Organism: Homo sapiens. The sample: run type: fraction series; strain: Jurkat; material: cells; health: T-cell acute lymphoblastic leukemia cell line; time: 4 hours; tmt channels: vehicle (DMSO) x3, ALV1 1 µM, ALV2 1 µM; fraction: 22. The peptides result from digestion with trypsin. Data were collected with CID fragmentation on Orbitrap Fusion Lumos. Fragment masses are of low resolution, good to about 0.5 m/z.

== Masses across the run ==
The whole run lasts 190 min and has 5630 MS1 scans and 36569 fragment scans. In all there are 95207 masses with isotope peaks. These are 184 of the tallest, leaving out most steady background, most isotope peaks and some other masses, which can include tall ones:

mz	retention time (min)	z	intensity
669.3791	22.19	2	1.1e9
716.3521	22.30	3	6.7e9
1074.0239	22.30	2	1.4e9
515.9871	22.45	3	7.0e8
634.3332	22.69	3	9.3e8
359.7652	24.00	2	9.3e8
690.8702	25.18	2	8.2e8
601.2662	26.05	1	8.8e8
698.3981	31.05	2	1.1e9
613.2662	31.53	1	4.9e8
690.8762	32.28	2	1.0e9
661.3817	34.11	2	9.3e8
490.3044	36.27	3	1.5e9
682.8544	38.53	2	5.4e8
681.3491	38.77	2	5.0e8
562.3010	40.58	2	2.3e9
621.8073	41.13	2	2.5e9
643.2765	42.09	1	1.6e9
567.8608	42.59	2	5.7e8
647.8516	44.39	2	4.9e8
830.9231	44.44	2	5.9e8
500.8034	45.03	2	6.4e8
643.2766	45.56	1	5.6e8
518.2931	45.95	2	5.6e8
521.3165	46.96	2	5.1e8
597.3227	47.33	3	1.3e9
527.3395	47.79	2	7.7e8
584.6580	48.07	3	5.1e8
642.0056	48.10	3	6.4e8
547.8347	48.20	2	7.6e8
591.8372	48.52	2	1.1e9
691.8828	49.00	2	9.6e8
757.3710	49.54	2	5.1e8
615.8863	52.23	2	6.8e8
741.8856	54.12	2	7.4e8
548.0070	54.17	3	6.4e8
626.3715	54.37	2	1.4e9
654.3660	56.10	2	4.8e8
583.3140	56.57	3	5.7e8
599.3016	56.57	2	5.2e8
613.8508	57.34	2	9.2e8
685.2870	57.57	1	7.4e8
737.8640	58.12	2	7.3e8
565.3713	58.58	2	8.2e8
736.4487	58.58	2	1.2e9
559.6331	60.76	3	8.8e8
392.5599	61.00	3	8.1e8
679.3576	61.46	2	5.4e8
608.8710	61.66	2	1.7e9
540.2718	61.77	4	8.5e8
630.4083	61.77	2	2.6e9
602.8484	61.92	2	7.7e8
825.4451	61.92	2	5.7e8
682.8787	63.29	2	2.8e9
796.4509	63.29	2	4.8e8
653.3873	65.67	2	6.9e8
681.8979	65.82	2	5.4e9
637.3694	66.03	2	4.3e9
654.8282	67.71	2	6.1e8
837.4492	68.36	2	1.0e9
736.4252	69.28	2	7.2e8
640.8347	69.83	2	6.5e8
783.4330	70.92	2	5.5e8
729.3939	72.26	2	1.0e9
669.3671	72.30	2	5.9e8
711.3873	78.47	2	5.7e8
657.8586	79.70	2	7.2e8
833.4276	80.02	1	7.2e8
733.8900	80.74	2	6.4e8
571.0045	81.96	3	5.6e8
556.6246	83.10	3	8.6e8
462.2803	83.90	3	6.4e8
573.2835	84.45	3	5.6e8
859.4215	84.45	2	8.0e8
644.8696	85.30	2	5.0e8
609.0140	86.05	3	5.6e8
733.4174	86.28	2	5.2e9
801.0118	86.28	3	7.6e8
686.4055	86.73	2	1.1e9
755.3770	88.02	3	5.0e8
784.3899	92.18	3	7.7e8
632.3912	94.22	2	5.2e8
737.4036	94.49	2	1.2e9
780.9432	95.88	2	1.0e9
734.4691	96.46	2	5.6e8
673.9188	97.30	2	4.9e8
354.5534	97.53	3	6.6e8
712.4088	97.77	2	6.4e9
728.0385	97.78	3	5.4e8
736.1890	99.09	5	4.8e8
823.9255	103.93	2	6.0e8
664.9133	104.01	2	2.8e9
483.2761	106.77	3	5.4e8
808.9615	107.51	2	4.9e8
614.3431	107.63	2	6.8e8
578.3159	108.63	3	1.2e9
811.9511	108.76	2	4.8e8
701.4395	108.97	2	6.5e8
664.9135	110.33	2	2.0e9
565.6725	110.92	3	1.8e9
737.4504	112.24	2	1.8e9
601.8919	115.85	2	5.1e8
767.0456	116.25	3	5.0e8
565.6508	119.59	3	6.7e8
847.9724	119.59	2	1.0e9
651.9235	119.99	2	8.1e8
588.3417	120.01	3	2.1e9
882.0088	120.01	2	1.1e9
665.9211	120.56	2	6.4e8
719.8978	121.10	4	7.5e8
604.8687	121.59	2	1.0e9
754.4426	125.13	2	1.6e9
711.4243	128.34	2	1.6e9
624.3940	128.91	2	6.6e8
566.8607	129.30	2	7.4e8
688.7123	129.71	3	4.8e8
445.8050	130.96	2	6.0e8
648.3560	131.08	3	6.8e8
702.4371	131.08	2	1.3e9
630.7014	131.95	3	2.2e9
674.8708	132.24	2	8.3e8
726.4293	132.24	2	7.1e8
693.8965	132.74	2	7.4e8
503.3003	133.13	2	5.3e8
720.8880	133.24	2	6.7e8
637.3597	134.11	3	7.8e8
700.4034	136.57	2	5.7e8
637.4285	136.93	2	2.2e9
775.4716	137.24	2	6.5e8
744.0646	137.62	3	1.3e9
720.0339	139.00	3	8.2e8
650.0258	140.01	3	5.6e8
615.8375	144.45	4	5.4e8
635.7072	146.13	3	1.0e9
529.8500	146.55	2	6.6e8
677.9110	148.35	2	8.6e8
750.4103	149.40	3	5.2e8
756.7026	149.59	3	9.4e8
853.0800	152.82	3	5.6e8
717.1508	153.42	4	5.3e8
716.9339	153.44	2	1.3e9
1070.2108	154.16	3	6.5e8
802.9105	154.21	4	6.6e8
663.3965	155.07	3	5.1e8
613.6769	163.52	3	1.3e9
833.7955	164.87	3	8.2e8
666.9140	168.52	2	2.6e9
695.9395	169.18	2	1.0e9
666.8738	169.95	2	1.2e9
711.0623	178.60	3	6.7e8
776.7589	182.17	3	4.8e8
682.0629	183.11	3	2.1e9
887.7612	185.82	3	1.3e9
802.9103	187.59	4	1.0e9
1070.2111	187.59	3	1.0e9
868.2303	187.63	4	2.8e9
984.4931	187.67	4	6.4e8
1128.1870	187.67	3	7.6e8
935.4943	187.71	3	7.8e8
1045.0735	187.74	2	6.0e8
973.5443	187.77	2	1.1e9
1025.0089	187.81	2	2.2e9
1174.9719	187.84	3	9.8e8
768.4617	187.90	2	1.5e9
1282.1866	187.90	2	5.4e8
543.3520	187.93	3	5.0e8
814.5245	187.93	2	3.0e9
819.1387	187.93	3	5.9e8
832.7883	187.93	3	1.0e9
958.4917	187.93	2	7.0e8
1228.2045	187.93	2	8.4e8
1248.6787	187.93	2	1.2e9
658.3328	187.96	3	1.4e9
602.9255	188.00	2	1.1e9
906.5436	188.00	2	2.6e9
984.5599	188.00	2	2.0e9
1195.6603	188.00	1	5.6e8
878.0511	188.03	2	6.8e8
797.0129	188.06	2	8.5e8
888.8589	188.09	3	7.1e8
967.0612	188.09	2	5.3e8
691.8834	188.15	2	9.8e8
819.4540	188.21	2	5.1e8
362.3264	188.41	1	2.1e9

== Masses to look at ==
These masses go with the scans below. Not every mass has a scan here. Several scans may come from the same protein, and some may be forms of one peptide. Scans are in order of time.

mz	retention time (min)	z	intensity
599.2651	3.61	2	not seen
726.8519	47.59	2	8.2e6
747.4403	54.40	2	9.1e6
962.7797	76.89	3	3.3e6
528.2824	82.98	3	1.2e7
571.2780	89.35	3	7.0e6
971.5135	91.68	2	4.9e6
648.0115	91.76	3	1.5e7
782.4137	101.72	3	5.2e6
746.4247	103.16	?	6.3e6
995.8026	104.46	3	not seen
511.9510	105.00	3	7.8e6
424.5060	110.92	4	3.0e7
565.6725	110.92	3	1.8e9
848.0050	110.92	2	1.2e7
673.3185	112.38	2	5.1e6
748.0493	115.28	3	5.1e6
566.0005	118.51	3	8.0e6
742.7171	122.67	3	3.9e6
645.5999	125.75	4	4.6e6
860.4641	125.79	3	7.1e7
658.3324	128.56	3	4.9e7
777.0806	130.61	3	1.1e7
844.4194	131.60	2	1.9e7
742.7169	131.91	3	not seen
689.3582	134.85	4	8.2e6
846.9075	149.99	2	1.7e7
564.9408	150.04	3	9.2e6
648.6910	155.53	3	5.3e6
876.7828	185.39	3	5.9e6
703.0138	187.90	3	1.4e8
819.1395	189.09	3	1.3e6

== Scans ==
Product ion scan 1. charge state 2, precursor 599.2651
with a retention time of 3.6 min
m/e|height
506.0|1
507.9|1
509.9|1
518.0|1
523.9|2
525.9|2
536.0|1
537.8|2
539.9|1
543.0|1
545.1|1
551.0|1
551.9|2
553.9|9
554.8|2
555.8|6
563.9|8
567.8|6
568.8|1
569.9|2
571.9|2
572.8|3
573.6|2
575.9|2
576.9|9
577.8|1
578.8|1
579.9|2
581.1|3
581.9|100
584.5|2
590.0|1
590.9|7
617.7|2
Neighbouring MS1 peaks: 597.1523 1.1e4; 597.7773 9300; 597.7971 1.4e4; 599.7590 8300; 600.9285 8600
Hits: no confident match

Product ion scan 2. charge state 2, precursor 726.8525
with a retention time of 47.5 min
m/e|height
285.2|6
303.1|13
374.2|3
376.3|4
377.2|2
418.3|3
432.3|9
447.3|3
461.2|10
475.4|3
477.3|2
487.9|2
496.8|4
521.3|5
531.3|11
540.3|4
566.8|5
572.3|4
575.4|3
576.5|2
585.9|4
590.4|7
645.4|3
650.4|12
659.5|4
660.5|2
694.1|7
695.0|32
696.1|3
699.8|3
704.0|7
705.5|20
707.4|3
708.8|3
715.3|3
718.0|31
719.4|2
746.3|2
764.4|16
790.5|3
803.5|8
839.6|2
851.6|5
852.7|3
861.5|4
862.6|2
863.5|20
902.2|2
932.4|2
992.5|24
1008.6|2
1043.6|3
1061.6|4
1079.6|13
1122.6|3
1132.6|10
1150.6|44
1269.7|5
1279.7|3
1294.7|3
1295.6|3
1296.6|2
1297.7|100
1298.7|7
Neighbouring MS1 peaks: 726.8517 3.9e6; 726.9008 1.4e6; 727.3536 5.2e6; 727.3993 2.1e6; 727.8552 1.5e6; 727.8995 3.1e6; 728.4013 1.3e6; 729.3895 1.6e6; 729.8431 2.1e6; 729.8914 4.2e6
Hits:
  (tmt)-YQEGGVESAFH 99%
Protein: Macrophage-capping protein (CAPG, P40121)
Ions assigned: 303.1 y2 | 374.2 y3 | 461.2 y4 | 590.4 y5 | 803.5 y8 | 932.4 y9 | 521.3 b2 | 650.4 b3 | 707.4 b4 | 764.4 b5 | 863.5 b6 | 992.5 b7 | 1079.6 b8 | 1150.6 b9 | 1297.7 b10 | 285.2 y2-H2O | 572.3 y5-H2O | 1043.6 y10-NH3 | 1061.6 b8-H2O | 1132.6 b9-H2O | 1279.7 b10-H2O | 1122.6 a9 | 1269.7 a10 | 718.0 prec-H2O(2+) | 1298.7 b10+i

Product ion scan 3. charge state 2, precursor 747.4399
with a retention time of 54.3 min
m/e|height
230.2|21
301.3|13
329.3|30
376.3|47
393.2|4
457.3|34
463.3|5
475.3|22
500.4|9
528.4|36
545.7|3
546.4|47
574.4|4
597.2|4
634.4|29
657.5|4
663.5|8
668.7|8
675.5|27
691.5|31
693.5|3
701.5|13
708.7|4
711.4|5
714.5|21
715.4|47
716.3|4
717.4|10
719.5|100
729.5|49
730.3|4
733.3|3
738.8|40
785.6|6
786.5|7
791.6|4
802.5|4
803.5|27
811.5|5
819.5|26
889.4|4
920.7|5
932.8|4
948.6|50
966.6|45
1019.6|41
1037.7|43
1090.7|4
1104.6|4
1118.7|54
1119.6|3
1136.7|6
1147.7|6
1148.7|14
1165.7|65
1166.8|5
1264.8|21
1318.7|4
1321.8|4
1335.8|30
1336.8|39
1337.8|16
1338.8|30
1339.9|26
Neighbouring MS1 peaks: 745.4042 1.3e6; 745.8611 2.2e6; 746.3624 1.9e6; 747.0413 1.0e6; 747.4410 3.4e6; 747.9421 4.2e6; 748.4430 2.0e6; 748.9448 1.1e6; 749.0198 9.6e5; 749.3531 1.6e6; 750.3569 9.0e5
Hits:
  (tmt)-VQAYQEAVK(tmt) 99%
Protein: Adenosine deaminase (ADA, P00813)
Ions assigned: 376.3 y1 | 475.3 y2 | 546.4 y3 | 675.5 y4 | 803.5 y5 | 966.6 y6 | 1037.7 y7 | 1165.7 y8 | 329.3 b1 | 457.3 b2 | 528.4 b3 | 691.5 b4 | 819.5 b5 | 948.6 b6 | 1019.6 b7 | 1118.7 b8 | 657.5 y4-H2O | 785.6 y5-H2O | 786.5 y5-NH3 | 1147.7 y8-H2O | 1148.7 y8-NH3 | 574.4 y8-H2O(2+) | 802.5 b5-NH3 | 301.3 a1 | 500.4 a3 | 663.5 a4 | 1090.7 a8 | 738.8 prec-H2O(2+) | 1119.6 b8+i | 1166.8 y8+i

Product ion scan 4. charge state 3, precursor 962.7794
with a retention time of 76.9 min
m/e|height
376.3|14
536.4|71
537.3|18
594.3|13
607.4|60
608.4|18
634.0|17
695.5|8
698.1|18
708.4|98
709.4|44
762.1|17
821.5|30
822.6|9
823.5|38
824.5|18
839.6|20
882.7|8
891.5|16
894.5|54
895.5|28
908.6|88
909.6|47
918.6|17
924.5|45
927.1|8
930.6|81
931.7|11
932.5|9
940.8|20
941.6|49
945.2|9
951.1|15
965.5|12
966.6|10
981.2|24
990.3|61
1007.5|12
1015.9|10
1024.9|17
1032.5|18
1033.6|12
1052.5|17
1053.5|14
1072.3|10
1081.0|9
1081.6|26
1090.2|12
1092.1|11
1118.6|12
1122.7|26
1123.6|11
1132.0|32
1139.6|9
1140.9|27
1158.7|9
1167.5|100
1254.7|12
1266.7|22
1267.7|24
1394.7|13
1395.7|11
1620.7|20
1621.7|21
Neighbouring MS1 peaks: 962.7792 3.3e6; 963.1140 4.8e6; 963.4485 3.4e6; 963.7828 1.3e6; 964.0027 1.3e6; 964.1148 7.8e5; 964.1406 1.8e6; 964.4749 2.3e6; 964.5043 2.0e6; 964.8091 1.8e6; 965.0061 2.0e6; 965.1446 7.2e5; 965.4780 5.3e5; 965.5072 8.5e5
Hits:
  (tmt)-GGSYTQAASSDS(ph)AQGSDVSLTAC(cam)K(tmt) 75%
  (tmt)-GGSYTQAASS(ph)DSAQGSDVSLTAC(cam)K(tmt) 15%
Same sequence; the site is what is uncertain.
Protein: HLA class I histocompatibility antigen, A alpha chain (HLA-A, P04439)
Ions assigned, assuming the first: 376.3 y1 | 536.4 y2 | 607.4 y3 | 708.4 y4 | 821.5 y5 | 908.6 y6 | 1122.7 y8 | 1266.7 y10 | 634.0 y10(2+) | 1032.5 y18(2+) | 594.3 b4 | 695.5 b5 | 823.5 b6 | 894.5 b7 | 965.5 b8 | 1052.5 b9 | 1139.6 b10 | 1254.7 b11 | 1620.7 b14 | 839.6 b15(2+) | 990.3 b18(2+) | 1090.2 b20(2+) | 1140.9 b21(2+) | 762.1 b14-H3PO4(2+) | 981.2 b18-H2O(2+) | 1081.0 b20-H2O(2+) | 698.1 b13-H3PO4(2+) or y11(2+) | 891.5 b17-H3PO4(2+) or y6-NH3 | 940.8 b17(2+) or b18-H3PO4(2+) | 1394.7 y11 or b13-H3PO4 | 930.6 prec-H3PO4(3+) | 537.3 y2+i | 608.4 y3+i | 709.4 y4+i | 822.6 y5+i | 824.5 b6+i | 895.5 b7+i | 909.6 y6+i | 1053.5 b9+i | 1123.6 y8+i | 1621.7 b14+i

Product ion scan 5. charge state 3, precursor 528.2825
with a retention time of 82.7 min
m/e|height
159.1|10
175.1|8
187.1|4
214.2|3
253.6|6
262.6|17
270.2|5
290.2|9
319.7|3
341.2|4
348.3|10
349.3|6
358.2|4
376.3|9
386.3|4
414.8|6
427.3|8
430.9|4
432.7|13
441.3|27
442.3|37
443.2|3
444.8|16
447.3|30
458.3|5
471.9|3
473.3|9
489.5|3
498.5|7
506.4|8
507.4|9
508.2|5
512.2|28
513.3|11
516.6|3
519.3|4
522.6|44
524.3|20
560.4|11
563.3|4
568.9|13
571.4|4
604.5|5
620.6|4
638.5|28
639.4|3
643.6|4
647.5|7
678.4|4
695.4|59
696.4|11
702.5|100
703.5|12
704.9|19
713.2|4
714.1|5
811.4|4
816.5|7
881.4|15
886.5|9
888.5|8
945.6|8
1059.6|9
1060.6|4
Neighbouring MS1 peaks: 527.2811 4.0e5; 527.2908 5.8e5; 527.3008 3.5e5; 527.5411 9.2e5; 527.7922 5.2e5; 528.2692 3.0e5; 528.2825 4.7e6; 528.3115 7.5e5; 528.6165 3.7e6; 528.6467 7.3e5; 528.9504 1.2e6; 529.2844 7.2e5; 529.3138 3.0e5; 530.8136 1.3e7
Hits:
  (tmt)-VLPYWGNPHDR 99%
Protein: Chromatin-remodeling ATPase INO80 (INO80, Q9ULG1)
Ions assigned: 175.1 y1 | 290.2 y2 | 427.3 y3 | 524.3 y4 | 262.6 y4(2+) | 319.7 y5(2+) | 695.4 y6 | 348.3 y6(2+) | 881.4 y7 | 441.3 y7(2+) | 571.4 y9(2+) | 442.3 b2 | 702.5 b4 | 888.5 b5 | 444.8 b5(2+) | 945.6 b6 | 473.3 b6(2+) | 1059.6 b7 | 647.5 b9(2+) | 704.9 b10(2+) | 638.5 b9-H2O(2+) or y5 | 159.1 immonium W | 443.2 b2+i | 696.4 y6+i | 703.5 b4+i | 1060.6 b7+i

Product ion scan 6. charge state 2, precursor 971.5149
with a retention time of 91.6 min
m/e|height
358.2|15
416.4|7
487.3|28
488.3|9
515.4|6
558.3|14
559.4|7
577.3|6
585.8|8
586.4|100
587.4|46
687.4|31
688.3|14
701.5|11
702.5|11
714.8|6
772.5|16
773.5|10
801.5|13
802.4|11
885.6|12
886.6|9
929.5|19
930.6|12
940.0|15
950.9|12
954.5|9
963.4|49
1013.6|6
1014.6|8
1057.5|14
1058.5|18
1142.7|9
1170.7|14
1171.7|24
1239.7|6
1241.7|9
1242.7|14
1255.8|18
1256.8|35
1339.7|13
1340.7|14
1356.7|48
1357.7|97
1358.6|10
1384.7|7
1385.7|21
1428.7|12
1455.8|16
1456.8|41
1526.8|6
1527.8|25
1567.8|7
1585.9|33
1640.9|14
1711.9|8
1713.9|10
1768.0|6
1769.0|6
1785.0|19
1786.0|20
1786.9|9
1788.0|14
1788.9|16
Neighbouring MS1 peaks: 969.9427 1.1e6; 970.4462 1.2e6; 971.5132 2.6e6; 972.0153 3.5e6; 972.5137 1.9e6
Hits:
  (tmt)-QEAENQQLADAVLAGR 99%
Protein: Polyamine-modulated factor 1 (PMF1, Q6P1K2)
Ions assigned: 416.4 y4 | 515.4 y5 | 586.4 y6 | 701.5 y7 | 772.5 y8 | 885.6 y9 | 1013.6 y10 | 1255.8 y12 | 1384.7 y13 | 1455.8 y14 | 358.2 b1 | 487.3 b2 | 558.3 b3 | 687.4 b4 | 801.5 b5 | 929.5 b6 | 1057.5 b7 | 1170.7 b8 | 1241.7 b9 | 1356.7 b10 | 1526.8 b12 | 1768.0 b15 | 1567.8 y15-NH3 | 1339.7 b10-NH3 | 963.4 prec-NH3(2+) | 488.3 b2+i | 587.4 y6+i | 688.3 b4+i | 930.6 b6+i | 1340.7 b10-NH3+i | 1769.0 b15+i

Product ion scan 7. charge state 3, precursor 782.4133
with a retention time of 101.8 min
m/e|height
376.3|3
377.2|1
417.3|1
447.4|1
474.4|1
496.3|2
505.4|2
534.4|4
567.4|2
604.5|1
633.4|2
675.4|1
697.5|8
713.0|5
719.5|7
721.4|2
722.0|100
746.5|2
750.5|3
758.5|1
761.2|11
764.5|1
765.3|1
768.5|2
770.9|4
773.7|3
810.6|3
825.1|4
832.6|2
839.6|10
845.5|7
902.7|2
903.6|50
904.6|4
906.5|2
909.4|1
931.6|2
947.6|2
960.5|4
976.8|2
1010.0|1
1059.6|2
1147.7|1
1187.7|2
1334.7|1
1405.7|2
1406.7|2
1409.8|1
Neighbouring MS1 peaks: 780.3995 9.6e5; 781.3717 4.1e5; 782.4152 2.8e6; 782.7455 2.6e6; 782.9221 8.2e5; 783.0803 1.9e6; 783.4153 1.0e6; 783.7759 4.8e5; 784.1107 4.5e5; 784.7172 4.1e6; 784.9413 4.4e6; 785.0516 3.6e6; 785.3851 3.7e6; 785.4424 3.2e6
Hits:
  (tmt)-NM(ox)AILDPPDADHLYSAK(tmt) 99%
Protein: Cell division cycle and apoptosis regulator protein 1 (CCAR1, Q8IX12)
Ions assigned: 376.3 y1 | 697.5 y4 | 810.6 y5 | 947.6 y6 | 722.0 y11(2+) | 903.6 b6 | 768.5 b12(2+) | 825.1 b13(2+) | 906.5 b14(2+) | 713.0 y11-H2O(2+) | 633.4 b10-H2O(2+) | 904.6 b6+i

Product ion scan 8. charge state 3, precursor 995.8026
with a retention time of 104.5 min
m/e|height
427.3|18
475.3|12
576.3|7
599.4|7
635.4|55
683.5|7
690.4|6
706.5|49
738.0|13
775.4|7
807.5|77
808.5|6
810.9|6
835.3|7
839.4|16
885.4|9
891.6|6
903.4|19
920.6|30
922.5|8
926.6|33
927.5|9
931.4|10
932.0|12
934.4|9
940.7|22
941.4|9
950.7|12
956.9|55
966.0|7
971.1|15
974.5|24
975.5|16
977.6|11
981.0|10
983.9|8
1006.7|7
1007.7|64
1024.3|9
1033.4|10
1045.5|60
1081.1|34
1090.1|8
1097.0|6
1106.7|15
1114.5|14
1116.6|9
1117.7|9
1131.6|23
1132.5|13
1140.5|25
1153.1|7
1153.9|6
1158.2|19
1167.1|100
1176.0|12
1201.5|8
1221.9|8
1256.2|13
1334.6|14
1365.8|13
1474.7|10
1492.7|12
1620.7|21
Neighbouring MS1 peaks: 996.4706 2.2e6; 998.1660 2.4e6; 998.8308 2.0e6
Hits:
  (tmt)-GGSY(ph)TQAASSDSAQGSDVSLTAC(cam)K(tmt)V 80%
  (tmt)-GGS(ph)YTQAASSDSAQGSDVSLTAC(cam)K(tmt)V 15%
Same sequence; the site is what is uncertain.
Protein: HLA class I histocompatibility antigen, A alpha chain (HLA-A, P04439)
Ions assigned, assuming the first: 475.3 y2 | 635.4 y3 | 706.5 y4 | 807.5 y5 | 920.6 y6 | 1007.7 y7 | 1106.7 y8 | 1221.9 y9 | 1365.8 y11 | 683.5 y11(2+) | 971.1 y17(2+) | 1006.7 y18(2+) | 775.4 b5 | 903.4 b6 | 974.5 b7 | 1045.5 b8 | 1334.6 b11 | 1492.7 b13 | 1620.7 b14 | 810.9 b14(2+) | 839.4 b15(2+) | 940.7 b17(2+) | 1090.1 b20(2+) | 1140.5 b21(2+) | 1176.0 b22(2+) | 1256.2 b23(2+) | 1097.0 y20-H2O(2+) | 885.4 b6-H2O | 1114.5 b9-H2O | 1201.5 b10-H2O | 1474.7 b13-H2O | 738.0 b13-H2O(2+) | 981.0 b18-H2O(2+) | 1081.1 b20-H2O(2+) | 1131.6 b21-H2O(2+) | 1167.1 b22-H2O(2+) | 808.5 y5+i | 975.5 b7+i

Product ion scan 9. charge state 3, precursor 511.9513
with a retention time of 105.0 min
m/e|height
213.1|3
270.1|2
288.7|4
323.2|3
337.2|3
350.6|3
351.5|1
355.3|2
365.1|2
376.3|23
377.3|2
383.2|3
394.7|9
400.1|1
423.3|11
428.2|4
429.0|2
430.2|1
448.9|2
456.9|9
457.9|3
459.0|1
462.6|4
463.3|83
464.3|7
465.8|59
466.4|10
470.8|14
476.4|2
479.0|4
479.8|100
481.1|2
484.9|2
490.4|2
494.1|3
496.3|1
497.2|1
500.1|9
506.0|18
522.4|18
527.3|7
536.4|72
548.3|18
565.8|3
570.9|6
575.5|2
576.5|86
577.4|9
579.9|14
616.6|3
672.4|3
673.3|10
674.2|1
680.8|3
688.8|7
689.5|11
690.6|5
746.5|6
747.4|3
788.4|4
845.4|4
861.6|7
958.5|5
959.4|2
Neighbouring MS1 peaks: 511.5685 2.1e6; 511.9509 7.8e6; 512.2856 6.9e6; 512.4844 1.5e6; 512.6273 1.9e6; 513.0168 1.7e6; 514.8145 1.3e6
Hits: no confident match

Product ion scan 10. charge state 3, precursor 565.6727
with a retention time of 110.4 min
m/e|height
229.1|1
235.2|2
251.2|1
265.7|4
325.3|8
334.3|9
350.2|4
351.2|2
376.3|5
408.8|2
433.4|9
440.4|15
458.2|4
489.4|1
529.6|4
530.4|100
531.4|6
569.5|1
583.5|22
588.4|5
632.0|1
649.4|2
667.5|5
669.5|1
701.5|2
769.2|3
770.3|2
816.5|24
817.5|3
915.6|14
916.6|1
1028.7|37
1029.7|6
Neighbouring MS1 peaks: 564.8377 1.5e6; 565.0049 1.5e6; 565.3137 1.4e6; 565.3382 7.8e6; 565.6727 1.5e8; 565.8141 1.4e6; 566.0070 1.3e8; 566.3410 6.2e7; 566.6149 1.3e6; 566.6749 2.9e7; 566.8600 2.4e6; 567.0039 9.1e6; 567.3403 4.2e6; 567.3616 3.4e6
Hits:
  (tmt)-QMVIDVLHPGK(tmt) 99%
Protein: Small ribosomal subunit protein eS24 (RPS24, P62847)
Ions assigned: 376.3 y1 | 433.4 y2 | 530.4 y3 | 265.7 y3(2+) | 667.5 y4 | 334.3 y4(2+) | 440.4 y6(2+) | 588.4 b3 | 701.5 b4 | 816.5 b5 | 915.6 b6 | 458.2 b6(2+) | 1028.7 b7 | 583.5 b8(2+) | 531.4 y3+i | 817.5 b5+i | 916.6 b6+i | 1029.7 b7+i

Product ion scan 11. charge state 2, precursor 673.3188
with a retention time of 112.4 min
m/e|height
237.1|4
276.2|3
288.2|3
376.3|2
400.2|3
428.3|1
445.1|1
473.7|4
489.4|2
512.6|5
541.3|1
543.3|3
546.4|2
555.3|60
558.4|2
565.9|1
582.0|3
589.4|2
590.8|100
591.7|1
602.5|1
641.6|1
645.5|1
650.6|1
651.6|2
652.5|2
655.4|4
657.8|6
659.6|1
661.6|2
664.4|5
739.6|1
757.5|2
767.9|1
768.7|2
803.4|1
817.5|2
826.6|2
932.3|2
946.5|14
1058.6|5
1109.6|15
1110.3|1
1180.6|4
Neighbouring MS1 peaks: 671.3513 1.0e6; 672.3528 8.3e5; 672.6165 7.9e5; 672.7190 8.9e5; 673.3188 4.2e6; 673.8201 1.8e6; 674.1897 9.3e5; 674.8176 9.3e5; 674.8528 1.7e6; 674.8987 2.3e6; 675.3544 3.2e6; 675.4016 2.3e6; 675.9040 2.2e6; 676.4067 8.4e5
Hits:
  (tmt)-AIENC(cam)EYAF 99%
Protein: Mothers against decapentaplegic homolog 2 (SMAD2, Q15796)
Ions assigned: 237.1 y2 | 400.2 y3 | 543.3 b3 | 946.5 b6 | 1109.6 b7 | 1180.6 b8 | 664.4 prec-H2O(2+)

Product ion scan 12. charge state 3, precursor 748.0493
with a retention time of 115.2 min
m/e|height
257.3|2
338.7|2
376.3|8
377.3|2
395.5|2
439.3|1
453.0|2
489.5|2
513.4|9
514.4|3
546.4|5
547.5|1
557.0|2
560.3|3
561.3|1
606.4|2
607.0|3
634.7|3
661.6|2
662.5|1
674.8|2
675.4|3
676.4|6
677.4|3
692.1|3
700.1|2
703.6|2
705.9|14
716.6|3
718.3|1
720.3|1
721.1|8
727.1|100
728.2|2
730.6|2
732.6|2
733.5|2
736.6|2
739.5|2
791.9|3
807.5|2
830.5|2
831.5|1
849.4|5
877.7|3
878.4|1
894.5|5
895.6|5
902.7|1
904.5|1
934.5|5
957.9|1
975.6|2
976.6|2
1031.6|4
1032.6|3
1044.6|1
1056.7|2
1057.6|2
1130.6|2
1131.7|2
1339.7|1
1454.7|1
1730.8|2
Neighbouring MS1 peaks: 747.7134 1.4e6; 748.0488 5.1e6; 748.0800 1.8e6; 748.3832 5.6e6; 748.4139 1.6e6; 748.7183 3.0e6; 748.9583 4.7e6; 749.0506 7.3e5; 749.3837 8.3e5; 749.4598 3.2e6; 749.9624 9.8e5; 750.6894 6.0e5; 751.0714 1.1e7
Hits:
  (tmt)-VM(ox)LM(ox)ASPSMEDLYHK(tmt) 80%
  something else 20%
Protein: Cell division cycle and apoptosis regulator protein 1 (CCAR1, Q8IX12), if the peptide is right
Ions assigned: 376.3 y1 | 513.4 y2 | 257.3 y2(2+) | 676.4 y3 | 453.0 y5(2+) | 736.6 b4 | 894.5 b6 | 727.1 b11(2+) | 377.3 y1+i | 514.4 y2+i | 677.4 y3+i

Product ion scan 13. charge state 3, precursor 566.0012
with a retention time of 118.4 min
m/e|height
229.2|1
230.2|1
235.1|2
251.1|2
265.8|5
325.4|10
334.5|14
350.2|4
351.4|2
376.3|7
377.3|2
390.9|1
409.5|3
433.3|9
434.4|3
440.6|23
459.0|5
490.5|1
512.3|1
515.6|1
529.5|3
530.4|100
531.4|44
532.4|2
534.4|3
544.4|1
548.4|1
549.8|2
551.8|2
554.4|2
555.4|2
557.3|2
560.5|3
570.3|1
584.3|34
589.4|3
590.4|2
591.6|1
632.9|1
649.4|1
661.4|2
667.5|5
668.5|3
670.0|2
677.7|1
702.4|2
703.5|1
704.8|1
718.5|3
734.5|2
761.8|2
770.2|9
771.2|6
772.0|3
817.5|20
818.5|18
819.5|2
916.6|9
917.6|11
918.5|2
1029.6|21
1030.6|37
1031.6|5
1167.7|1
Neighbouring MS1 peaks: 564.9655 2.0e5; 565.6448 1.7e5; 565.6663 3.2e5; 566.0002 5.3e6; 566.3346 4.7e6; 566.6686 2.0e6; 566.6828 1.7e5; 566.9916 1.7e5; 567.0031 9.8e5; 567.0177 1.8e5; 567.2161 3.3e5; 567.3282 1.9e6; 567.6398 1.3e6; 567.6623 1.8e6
Compared with scan 10, the neutral mass is about 0.99 Da heavier. Shared peaks include that scan's y1, y2, y3, y3(2+), y4, y4(2+) and y6(2+).
Hits:
  (tmt)-Q(deam)MVIDVLHPGK(tmt) 80%
  something else 20%
Protein: Small ribosomal subunit protein eS24 (RPS24, P62847), if the peptide is right
Ions assigned: 376.3 y1 | 433.3 y2 | 530.4 y3 | 265.8 y3(2+) | 667.5 y4 | 334.5 y4(2+) | 440.6 y6(2+) | 589.4 b3 | 817.5 b5 | 409.5 b5(2+) | 916.6 b6 | 459.0 b6(2+) | 1029.6 b7 | 584.3 b8(2+) | 325.4 y4-H2O(2+) | 377.3 y1+i | 434.4 y2+i | 531.4 y3+i

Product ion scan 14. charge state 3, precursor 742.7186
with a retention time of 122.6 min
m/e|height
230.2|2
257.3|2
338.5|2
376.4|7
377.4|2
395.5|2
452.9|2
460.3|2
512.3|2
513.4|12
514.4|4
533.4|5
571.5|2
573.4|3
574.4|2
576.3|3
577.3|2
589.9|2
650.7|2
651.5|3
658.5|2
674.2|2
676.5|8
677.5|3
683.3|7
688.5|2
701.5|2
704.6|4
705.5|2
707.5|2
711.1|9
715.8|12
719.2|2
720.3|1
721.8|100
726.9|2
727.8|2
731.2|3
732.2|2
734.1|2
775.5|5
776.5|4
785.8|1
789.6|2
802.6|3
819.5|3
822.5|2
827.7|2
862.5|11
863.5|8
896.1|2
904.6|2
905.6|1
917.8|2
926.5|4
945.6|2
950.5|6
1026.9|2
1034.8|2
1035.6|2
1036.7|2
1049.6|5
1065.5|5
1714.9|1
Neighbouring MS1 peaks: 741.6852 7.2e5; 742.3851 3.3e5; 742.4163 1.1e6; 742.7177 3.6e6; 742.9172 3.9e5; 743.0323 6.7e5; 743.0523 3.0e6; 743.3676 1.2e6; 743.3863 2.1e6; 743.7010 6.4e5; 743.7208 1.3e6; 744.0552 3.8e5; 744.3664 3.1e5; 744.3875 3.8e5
Hits:
  (tmt)-VMLMASPSM(ox)EDLYHK(tmt) 99%
Protein: Cell division cycle and apoptosis regulator protein 1 (CCAR1, Q8IX12)
Ions assigned: 376.4 y1 | 513.4 y2 | 257.3 y2(2+) | 676.5 y3 | 789.6 y4 | 904.6 y5 | 452.9 y5(2+) | 683.3 y9(2+) | 589.9 y13(3+) | 460.3 b2 | 573.4 b3 | 704.6 b4 | 775.5 b5 | 862.5 b6 | 377.4 y1+i | 514.4 y2+i | 677.5 y3+i | 705.5 b4+i | 863.5 b6+i

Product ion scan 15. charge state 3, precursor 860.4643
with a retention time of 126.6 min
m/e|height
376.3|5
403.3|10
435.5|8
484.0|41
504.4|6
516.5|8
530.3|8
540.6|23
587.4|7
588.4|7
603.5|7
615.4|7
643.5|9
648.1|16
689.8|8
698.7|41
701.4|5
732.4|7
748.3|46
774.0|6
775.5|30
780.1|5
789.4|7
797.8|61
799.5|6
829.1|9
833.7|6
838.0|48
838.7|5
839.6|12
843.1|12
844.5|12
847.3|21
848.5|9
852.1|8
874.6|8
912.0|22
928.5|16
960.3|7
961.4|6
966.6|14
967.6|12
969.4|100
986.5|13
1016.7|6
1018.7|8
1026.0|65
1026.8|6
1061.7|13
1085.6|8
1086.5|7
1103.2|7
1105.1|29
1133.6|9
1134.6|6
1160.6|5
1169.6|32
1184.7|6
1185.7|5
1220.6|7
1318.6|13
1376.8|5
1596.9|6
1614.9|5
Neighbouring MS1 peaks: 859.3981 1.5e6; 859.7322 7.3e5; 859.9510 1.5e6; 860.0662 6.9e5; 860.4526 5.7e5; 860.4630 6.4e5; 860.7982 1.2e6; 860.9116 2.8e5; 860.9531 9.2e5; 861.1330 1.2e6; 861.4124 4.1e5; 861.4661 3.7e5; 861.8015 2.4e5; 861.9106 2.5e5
Hits:
  IEESAIDEVVVTNTIPHEVQK(tmt) 99%
Protein: Phosphoribosyl pyrophosphate synthase-associated protein 2 (PRPSAP2, O60256)
Ions assigned: 376.3 y1 | 504.4 y2 | 603.5 y3 | 732.4 y4 | 966.6 y6 | 484.0 y6(2+) | 540.6 y7(2+) | 648.1 y9(2+) | 698.7 y10(2+) | 748.3 y11(2+) | 797.8 y12(2+) | 847.3 y13(2+) | 969.4 y15(2+) | 1026.0 y16(2+) | 1169.6 y19(2+) | 530.3 b5 | 986.5 b9 | 1085.6 b10 | 1184.7 b11 | 838.0 y13-H2O(2+) | 1016.7 y16-H2O(2+) | 643.5 b12(2+) or b6 | 1185.7 b11+i

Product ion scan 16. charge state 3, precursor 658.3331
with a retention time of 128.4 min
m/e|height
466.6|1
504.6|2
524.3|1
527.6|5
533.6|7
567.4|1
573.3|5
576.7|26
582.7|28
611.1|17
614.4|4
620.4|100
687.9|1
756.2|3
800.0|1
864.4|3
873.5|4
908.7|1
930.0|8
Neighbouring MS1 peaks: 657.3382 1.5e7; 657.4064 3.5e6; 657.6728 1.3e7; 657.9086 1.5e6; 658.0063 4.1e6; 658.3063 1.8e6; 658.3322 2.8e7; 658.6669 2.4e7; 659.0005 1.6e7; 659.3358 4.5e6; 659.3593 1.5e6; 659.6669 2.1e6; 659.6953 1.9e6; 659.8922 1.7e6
Hits:
  (tmt)-EDREGDDLTLHSFLP 60%
  something else 40%
Protein: P-selectin glycoprotein ligand 1 (SELPLG, Q14242), if the peptide is right
Ions assigned: 756.2 b11(2+) | 504.6 b11(3+) | 582.7 b13(3+) | 620.4 b14(3+) | 576.7 b13-H2O(3+) or b13-NH3(3+)

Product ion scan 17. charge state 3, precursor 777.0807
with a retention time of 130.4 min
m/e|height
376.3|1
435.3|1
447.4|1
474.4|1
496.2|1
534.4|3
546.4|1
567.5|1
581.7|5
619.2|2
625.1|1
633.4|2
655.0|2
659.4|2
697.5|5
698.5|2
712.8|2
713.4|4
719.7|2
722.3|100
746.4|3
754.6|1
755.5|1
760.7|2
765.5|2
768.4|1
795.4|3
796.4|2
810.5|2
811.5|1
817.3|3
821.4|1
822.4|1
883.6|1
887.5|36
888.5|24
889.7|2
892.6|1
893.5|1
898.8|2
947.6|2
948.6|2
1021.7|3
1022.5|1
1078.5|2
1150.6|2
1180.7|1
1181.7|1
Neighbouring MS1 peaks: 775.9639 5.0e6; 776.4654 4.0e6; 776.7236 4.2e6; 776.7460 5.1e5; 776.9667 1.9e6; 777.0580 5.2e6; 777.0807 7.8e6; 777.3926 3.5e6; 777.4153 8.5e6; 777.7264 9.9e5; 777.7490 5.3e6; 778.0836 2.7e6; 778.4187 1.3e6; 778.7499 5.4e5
Against scan 7, the neutral mass is about 16.00 Da lighter. Shared peaks include scan 7's y4 and y11(2+). Shifted by that mass, divided by the ion's charge: that scan's b6 to 887.5, b12(2+) to 760.7, b14(2+) to 898.8.
Hits:
  (tmt)-NMAILDPPDADHLYSAK(tmt) 99%
Protein: Cell division cycle and apoptosis regulator protein 1 (CCAR1, Q8IX12)
Ions assigned: 534.4 y3 | 697.5 y4 | 722.3 y11(2+) | 659.4 b4 | 887.5 b6 | 760.7 b12(2+) | 898.8 b14(2+) | 698.5 y4+i | 888.5 b6+i

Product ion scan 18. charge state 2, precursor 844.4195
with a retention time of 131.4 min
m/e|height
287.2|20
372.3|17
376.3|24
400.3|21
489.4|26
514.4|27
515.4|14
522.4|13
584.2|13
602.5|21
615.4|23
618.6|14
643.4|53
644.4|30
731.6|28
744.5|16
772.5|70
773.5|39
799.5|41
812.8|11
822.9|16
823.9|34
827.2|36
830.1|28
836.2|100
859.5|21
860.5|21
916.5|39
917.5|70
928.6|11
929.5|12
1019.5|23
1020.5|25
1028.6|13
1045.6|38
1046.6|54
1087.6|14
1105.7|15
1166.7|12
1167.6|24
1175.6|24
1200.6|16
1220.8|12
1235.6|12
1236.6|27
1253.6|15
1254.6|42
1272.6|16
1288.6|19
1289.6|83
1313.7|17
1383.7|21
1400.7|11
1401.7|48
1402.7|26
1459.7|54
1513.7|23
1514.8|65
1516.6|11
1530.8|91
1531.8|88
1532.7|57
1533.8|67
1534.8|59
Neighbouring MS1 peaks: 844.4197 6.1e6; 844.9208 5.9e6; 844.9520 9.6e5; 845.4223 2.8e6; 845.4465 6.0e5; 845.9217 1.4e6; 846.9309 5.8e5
Hits:
  (tmt)-GINEESC(cam)FSFLR 99%
Protein: Chromatin-remodeling ATPase INO80 (INO80, Q9ULG1)
Ions assigned: 522.4 y4 | 916.5 y7 | 1045.6 y8 | 1288.6 y10 | 1401.7 y11 | 287.2 b1 | 400.3 b2 | 514.4 b3 | 643.4 b4 | 772.5 b5 | 859.5 b6 | 1019.5 b7 | 1166.7 b8 | 1253.6 b9 | 1400.7 b10 | 1513.7 b11 | 1028.6 y8-NH3 | 1235.6 b9-H2O | 1236.6 b9-NH3 | 372.3 a2 | 615.4 a4 | 744.5 a5 | 1383.7 b10-NH3 or y11-H2O | 773.5 b5+i | 1402.7 y11+i

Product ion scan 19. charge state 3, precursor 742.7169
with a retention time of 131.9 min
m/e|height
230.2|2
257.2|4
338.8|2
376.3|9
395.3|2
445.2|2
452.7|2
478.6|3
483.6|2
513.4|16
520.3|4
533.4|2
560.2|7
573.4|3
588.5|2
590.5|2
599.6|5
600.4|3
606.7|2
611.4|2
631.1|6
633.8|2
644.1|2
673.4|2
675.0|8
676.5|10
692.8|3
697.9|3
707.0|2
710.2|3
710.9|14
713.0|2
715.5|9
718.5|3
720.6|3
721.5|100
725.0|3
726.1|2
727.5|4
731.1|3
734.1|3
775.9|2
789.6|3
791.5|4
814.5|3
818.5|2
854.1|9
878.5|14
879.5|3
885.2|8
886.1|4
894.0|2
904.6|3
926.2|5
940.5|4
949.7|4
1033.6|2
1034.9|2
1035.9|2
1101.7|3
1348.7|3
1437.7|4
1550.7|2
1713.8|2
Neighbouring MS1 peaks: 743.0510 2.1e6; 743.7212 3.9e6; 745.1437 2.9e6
The same precursor as scan 14, but 9 min later. A modification may sit on another residue here, which would move the fragments between the two sites. Recurring here: that scan's b3, y1, y2, y2(2+), y3, y4 and y5.
Hits:
  (tmt)-VMLM(ox)ASPSMEDLYHK(tmt) 85%
  (tmt)-VM(ox)LMASPSMEDLYHK(tmt) 10%
Same sequence; the site is what is uncertain.
Protein: Cell division cycle and apoptosis regulator protein 1 (CCAR1, Q8IX12)
Ions assigned, assuming the first: 376.3 y1 | 513.4 y2 | 257.2 y2(2+) | 676.5 y3 | 789.6 y4 | 395.3 y4(2+) | 904.6 y5 | 1033.6 y6 | 1348.7 y9 | 675.0 y9(2+) | 718.5 y10(2+) | 949.7 y14(2+) | 573.4 b3 | 720.6 b4 | 791.5 b5 | 878.5 b6 | 1437.7 b11 | 1550.7 b12 | 1713.8 b13 | 926.2 b14(2+) | 818.5 y12-H2O(2+) | 940.5 y14-H2O(2+) | 879.5 b6+i

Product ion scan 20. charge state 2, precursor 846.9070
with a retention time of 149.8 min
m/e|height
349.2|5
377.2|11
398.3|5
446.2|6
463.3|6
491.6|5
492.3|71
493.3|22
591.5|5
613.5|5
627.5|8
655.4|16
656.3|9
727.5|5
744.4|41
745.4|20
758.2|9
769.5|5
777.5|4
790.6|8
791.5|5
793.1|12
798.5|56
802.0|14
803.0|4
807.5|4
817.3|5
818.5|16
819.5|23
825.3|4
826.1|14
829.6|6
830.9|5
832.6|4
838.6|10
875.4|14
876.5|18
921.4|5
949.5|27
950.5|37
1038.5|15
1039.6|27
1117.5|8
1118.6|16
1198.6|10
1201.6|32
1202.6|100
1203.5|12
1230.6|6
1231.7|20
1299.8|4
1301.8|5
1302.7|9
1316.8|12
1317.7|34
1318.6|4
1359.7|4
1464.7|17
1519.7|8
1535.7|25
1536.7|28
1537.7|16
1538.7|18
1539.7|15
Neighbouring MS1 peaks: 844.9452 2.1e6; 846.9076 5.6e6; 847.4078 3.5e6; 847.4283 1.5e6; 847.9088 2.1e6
Hits:
  (tmt)-FDYYMPAIAGC(cam)R 99%
Protein: Adenosine deaminase (ADA, P00813)
Ions assigned: 463.3 y4 | 744.4 y7 | 875.4 y8 | 1038.5 y9 | 1201.6 y10 | 377.2 b1 | 492.3 b2 | 655.4 b3 | 818.5 b4 | 949.5 b5 | 1117.5 b7 | 1230.6 b8 | 1301.8 b9 | 446.2 y4-NH3 | 727.5 y7-NH3 | 349.2 a1 | 627.5 a3 | 921.4 a5 | 1202.6 a8 | 493.3 b2+i | 656.3 b3+i | 745.4 y7+i

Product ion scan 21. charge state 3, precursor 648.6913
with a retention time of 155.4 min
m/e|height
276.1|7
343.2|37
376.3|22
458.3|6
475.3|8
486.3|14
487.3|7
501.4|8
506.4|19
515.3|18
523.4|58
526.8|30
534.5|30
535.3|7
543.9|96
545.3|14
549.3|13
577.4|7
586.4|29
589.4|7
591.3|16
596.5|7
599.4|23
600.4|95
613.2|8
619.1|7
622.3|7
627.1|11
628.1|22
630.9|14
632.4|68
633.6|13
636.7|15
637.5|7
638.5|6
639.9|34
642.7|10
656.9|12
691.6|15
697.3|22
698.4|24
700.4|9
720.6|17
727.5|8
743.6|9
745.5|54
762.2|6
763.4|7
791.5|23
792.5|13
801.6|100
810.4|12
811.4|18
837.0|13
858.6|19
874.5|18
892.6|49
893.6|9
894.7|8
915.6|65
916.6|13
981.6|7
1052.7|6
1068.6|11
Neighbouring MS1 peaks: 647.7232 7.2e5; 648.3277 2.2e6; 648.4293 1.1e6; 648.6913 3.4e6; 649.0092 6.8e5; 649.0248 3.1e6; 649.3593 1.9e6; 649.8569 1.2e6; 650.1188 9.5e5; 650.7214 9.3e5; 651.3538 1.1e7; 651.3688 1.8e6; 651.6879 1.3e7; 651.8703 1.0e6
Hits:
  (tmt)-IFVMATHGLLSSDAPR 99%
Protein: Phosphoribosyl pyrophosphate synthase-associated protein 2 (PRPSAP2, O60256)
Ions assigned: 343.2 y3 | 545.3 y5 | 632.4 y6 | 745.5 y7 | 858.6 y8 | 915.6 y9 | 1052.7 y10 | 526.8 y10(2+) | 577.4 y11(2+) | 613.2 y12(2+) | 589.4 b3 | 720.6 b4 | 791.5 b5 | 892.6 b6 | 515.3 b7(2+) | 543.9 b8(2+) | 600.4 b9(2+) | 656.9 b10(2+) | 700.4 b11(2+) | 837.0 b14(2+) | 727.5 y7-H2O | 874.5 b6-H2O | 1068.6 b8-H2O | 691.6 b11-H2O(2+) | 801.6 y15(2+) or b13(2+) | 792.5 b5+i | 893.6 b6+i | 916.6 y9+i

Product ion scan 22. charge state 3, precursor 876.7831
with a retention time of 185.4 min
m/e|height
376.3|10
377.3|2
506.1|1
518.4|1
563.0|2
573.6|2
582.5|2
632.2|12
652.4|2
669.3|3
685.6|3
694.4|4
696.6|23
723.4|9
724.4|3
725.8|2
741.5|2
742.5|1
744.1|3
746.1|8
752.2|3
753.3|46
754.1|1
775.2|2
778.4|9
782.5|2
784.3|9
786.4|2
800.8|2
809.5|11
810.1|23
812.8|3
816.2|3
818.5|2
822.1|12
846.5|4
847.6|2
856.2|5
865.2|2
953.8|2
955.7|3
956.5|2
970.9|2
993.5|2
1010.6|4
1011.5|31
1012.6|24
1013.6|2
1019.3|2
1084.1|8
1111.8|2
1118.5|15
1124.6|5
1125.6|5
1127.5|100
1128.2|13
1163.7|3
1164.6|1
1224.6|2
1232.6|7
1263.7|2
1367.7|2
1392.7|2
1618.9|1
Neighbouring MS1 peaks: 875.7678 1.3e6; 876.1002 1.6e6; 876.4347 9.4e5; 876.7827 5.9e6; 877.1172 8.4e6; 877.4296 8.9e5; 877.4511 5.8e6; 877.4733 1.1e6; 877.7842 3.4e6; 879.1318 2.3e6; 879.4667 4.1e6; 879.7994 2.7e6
Hits:
  (tmt)-MQYAPNTQVEILPQGHESPIF 90%
Protein: Macrophage-capping protein (CAPG, P40121)
Ions assigned: 376.3 y3 | 786.4 y7 | 1011.5 y9 | 1124.6 y10 | 723.4 b4 | 1163.7 b8 | 632.2 b9(2+) | 696.6 b10(2+) | 753.3 b11(2+) | 809.5 b12(2+) | 1019.3 b16(2+) | 1127.5 b18(2+) | 744.1 b11-H2O(2+) | 1118.5 b18-NH3(2+) or b18-H2O(2+) | 377.3 y3+i | 724.4 b4+i | 1012.6 y9+i | 1125.6 y10+i | 1164.6 b8+i

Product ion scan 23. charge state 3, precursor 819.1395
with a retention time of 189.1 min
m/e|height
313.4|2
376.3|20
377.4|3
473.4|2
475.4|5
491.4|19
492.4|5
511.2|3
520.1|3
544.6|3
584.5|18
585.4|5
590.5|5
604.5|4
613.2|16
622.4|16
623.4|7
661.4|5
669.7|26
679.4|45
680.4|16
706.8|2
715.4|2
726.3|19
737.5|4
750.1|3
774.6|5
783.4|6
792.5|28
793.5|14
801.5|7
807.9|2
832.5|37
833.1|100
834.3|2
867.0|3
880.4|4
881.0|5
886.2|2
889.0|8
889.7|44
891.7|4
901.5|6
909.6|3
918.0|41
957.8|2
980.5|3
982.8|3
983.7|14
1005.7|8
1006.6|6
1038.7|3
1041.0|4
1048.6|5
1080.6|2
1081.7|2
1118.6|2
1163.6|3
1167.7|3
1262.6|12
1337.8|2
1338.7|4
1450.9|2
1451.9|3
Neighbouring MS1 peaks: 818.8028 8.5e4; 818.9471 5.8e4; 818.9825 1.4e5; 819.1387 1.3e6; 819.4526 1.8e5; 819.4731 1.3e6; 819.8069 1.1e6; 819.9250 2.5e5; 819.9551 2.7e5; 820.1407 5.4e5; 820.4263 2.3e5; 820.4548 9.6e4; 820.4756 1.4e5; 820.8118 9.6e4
Hits:
  (tmt)-GIALPANTAEGLLNVIGMDK(tmt) 99%
Protein: Adenosine deaminase (ADA, P00813)
Ions assigned: 376.3 y1 | 491.4 y2 | 622.4 y3 | 679.4 y4 | 792.5 y5 | 891.7 y6 | 1005.7 y7 | 584.5 b4 | 1038.7 b9 | 1167.7 b10 | 613.2 b11(2+) | 1337.8 b12 | 669.7 b12(2+) | 1450.9 b13 | 726.3 b13(2+) | 832.5 b15(2+) | 889.0 b16(2+) | 473.4 y2-H2O | 377.4 y1+i | 492.4 y2+i | 585.4 b4+i | 623.4 y3+i | 680.4 y4+i | 793.5 y5+i | 1006.6 y7+i

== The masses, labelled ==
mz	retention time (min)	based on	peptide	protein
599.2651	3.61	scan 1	unassigned	-
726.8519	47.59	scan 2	(tmt)-YQEGGVESAFH	CAPG
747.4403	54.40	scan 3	(tmt)-VQAYQEAVK(tmt)	ADA
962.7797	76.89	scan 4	(tmt)-GGSYTQAASSDS(ph)AQGSDVSLTAC(cam)K(tmt) (site uncertain)	HLA-A
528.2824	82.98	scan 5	(tmt)-VLPYWGNPHDR	INO80
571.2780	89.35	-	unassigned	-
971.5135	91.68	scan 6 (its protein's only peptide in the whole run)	(tmt)-QEAENQQLADAVLAGR	PMF1 (rests on one peptide)
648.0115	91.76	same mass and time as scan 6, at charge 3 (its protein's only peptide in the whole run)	(tmt)-QEAENQQLADAVLAGR	PMF1 (rests on one peptide)
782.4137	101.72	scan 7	(tmt)-NM(ox)AILDPPDADHLYSAK(tmt)	CCAR1
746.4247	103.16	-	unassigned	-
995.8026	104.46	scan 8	(tmt)-GGSY(ph)TQAASSDSAQGSDVSLTAC(cam)K(tmt)V (site uncertain)	HLA-A
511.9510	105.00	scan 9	unassigned	-
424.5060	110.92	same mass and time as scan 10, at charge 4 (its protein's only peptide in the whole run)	(tmt)-QMVIDVLHPGK(tmt)	RPS24 (rests on one peptide)
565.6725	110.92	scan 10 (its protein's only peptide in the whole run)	(tmt)-QMVIDVLHPGK(tmt)	RPS24 (rests on one peptide)
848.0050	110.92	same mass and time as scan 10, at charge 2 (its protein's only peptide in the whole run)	(tmt)-QMVIDVLHPGK(tmt)	RPS24 (rests on one peptide)
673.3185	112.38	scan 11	(tmt)-AIENC(cam)EYAF	SMAD2
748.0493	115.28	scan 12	(tmt)-VM(ox)LM(ox)ASPSMEDLYHK(tmt) (uncertain)	CCAR1, if the peptide is right
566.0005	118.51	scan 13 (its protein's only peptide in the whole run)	(tmt)-Q(deam)MVIDVLHPGK(tmt) (uncertain)	RPS24, if the peptide is right (rests on one peptide)
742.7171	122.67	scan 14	(tmt)-VMLMASPSM(ox)EDLYHK(tmt)	CCAR1
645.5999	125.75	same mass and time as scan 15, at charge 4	IEESAIDEVVVTNTIPHEVQK(tmt)	PRPSAP2
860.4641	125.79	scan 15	IEESAIDEVVVTNTIPHEVQK(tmt)	PRPSAP2
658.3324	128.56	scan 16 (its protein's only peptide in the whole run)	(tmt)-EDREGDDLTLHSFLP (uncertain)	SELPLG, if the peptide is right (rests on one peptide)
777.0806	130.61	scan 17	(tmt)-NMAILDPPDADHLYSAK(tmt)	CCAR1
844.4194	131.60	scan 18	(tmt)-GINEESC(cam)FSFLR	INO80
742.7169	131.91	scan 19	(tmt)-VMLM(ox)ASPSMEDLYHK(tmt) (site uncertain)	CCAR1
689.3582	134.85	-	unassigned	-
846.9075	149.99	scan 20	(tmt)-FDYYMPAIAGC(cam)R	ADA
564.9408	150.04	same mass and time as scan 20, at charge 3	(tmt)-FDYYMPAIAGC(cam)R	ADA
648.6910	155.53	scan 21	(tmt)-IFVMATHGLLSSDAPR	PRPSAP2
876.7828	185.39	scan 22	(tmt)-MQYAPNTQVEILPQGHESPIF	CAPG
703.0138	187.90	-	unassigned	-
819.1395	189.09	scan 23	(tmt)-GIALPANTAEGLLNVIGMDK(tmt)	ADA

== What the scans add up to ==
- Scans 2 and 22: 2 peptides of Macrophage-capping protein (CAPG, P40121). These scans cover residues 116-126 and 320-340 of its 348 residues.
- Scans 3, 20 and 23: 3 peptides of Adenosine deaminase (ADA, P00813). These scans cover residues 35-54, 65-76 and 198-206 of its 363 residues.
- Scans 4 and 8: 2 peptides of HLA class I histocompatibility antigen, A alpha chain (HLA-A, P04439). These scans cover residues 341-365 of its 365 residues.
- Scans 5 and 18: 2 peptides of Chromatin-remodeling ATPase INO80 (INO80, Q9ULG1). These scans cover residues 595-605 and 881-892 of its 1556 residues.
- Scans 7, 14, 17 and 19: 2 peptides of Cell division cycle and apoptosis regulator protein 1 (CCAR1, Q8IX12). These scans cover residues 432-463 of its 1150 residues. Scan 12 may belong here too.
- Scans 15 and 21: 2 peptides of Phosphoribosyl pyrophosphate synthase-associated protein 2 (PRPSAP2, O60256). These scans cover residues 293-308 and 310-330 of its 369 residues.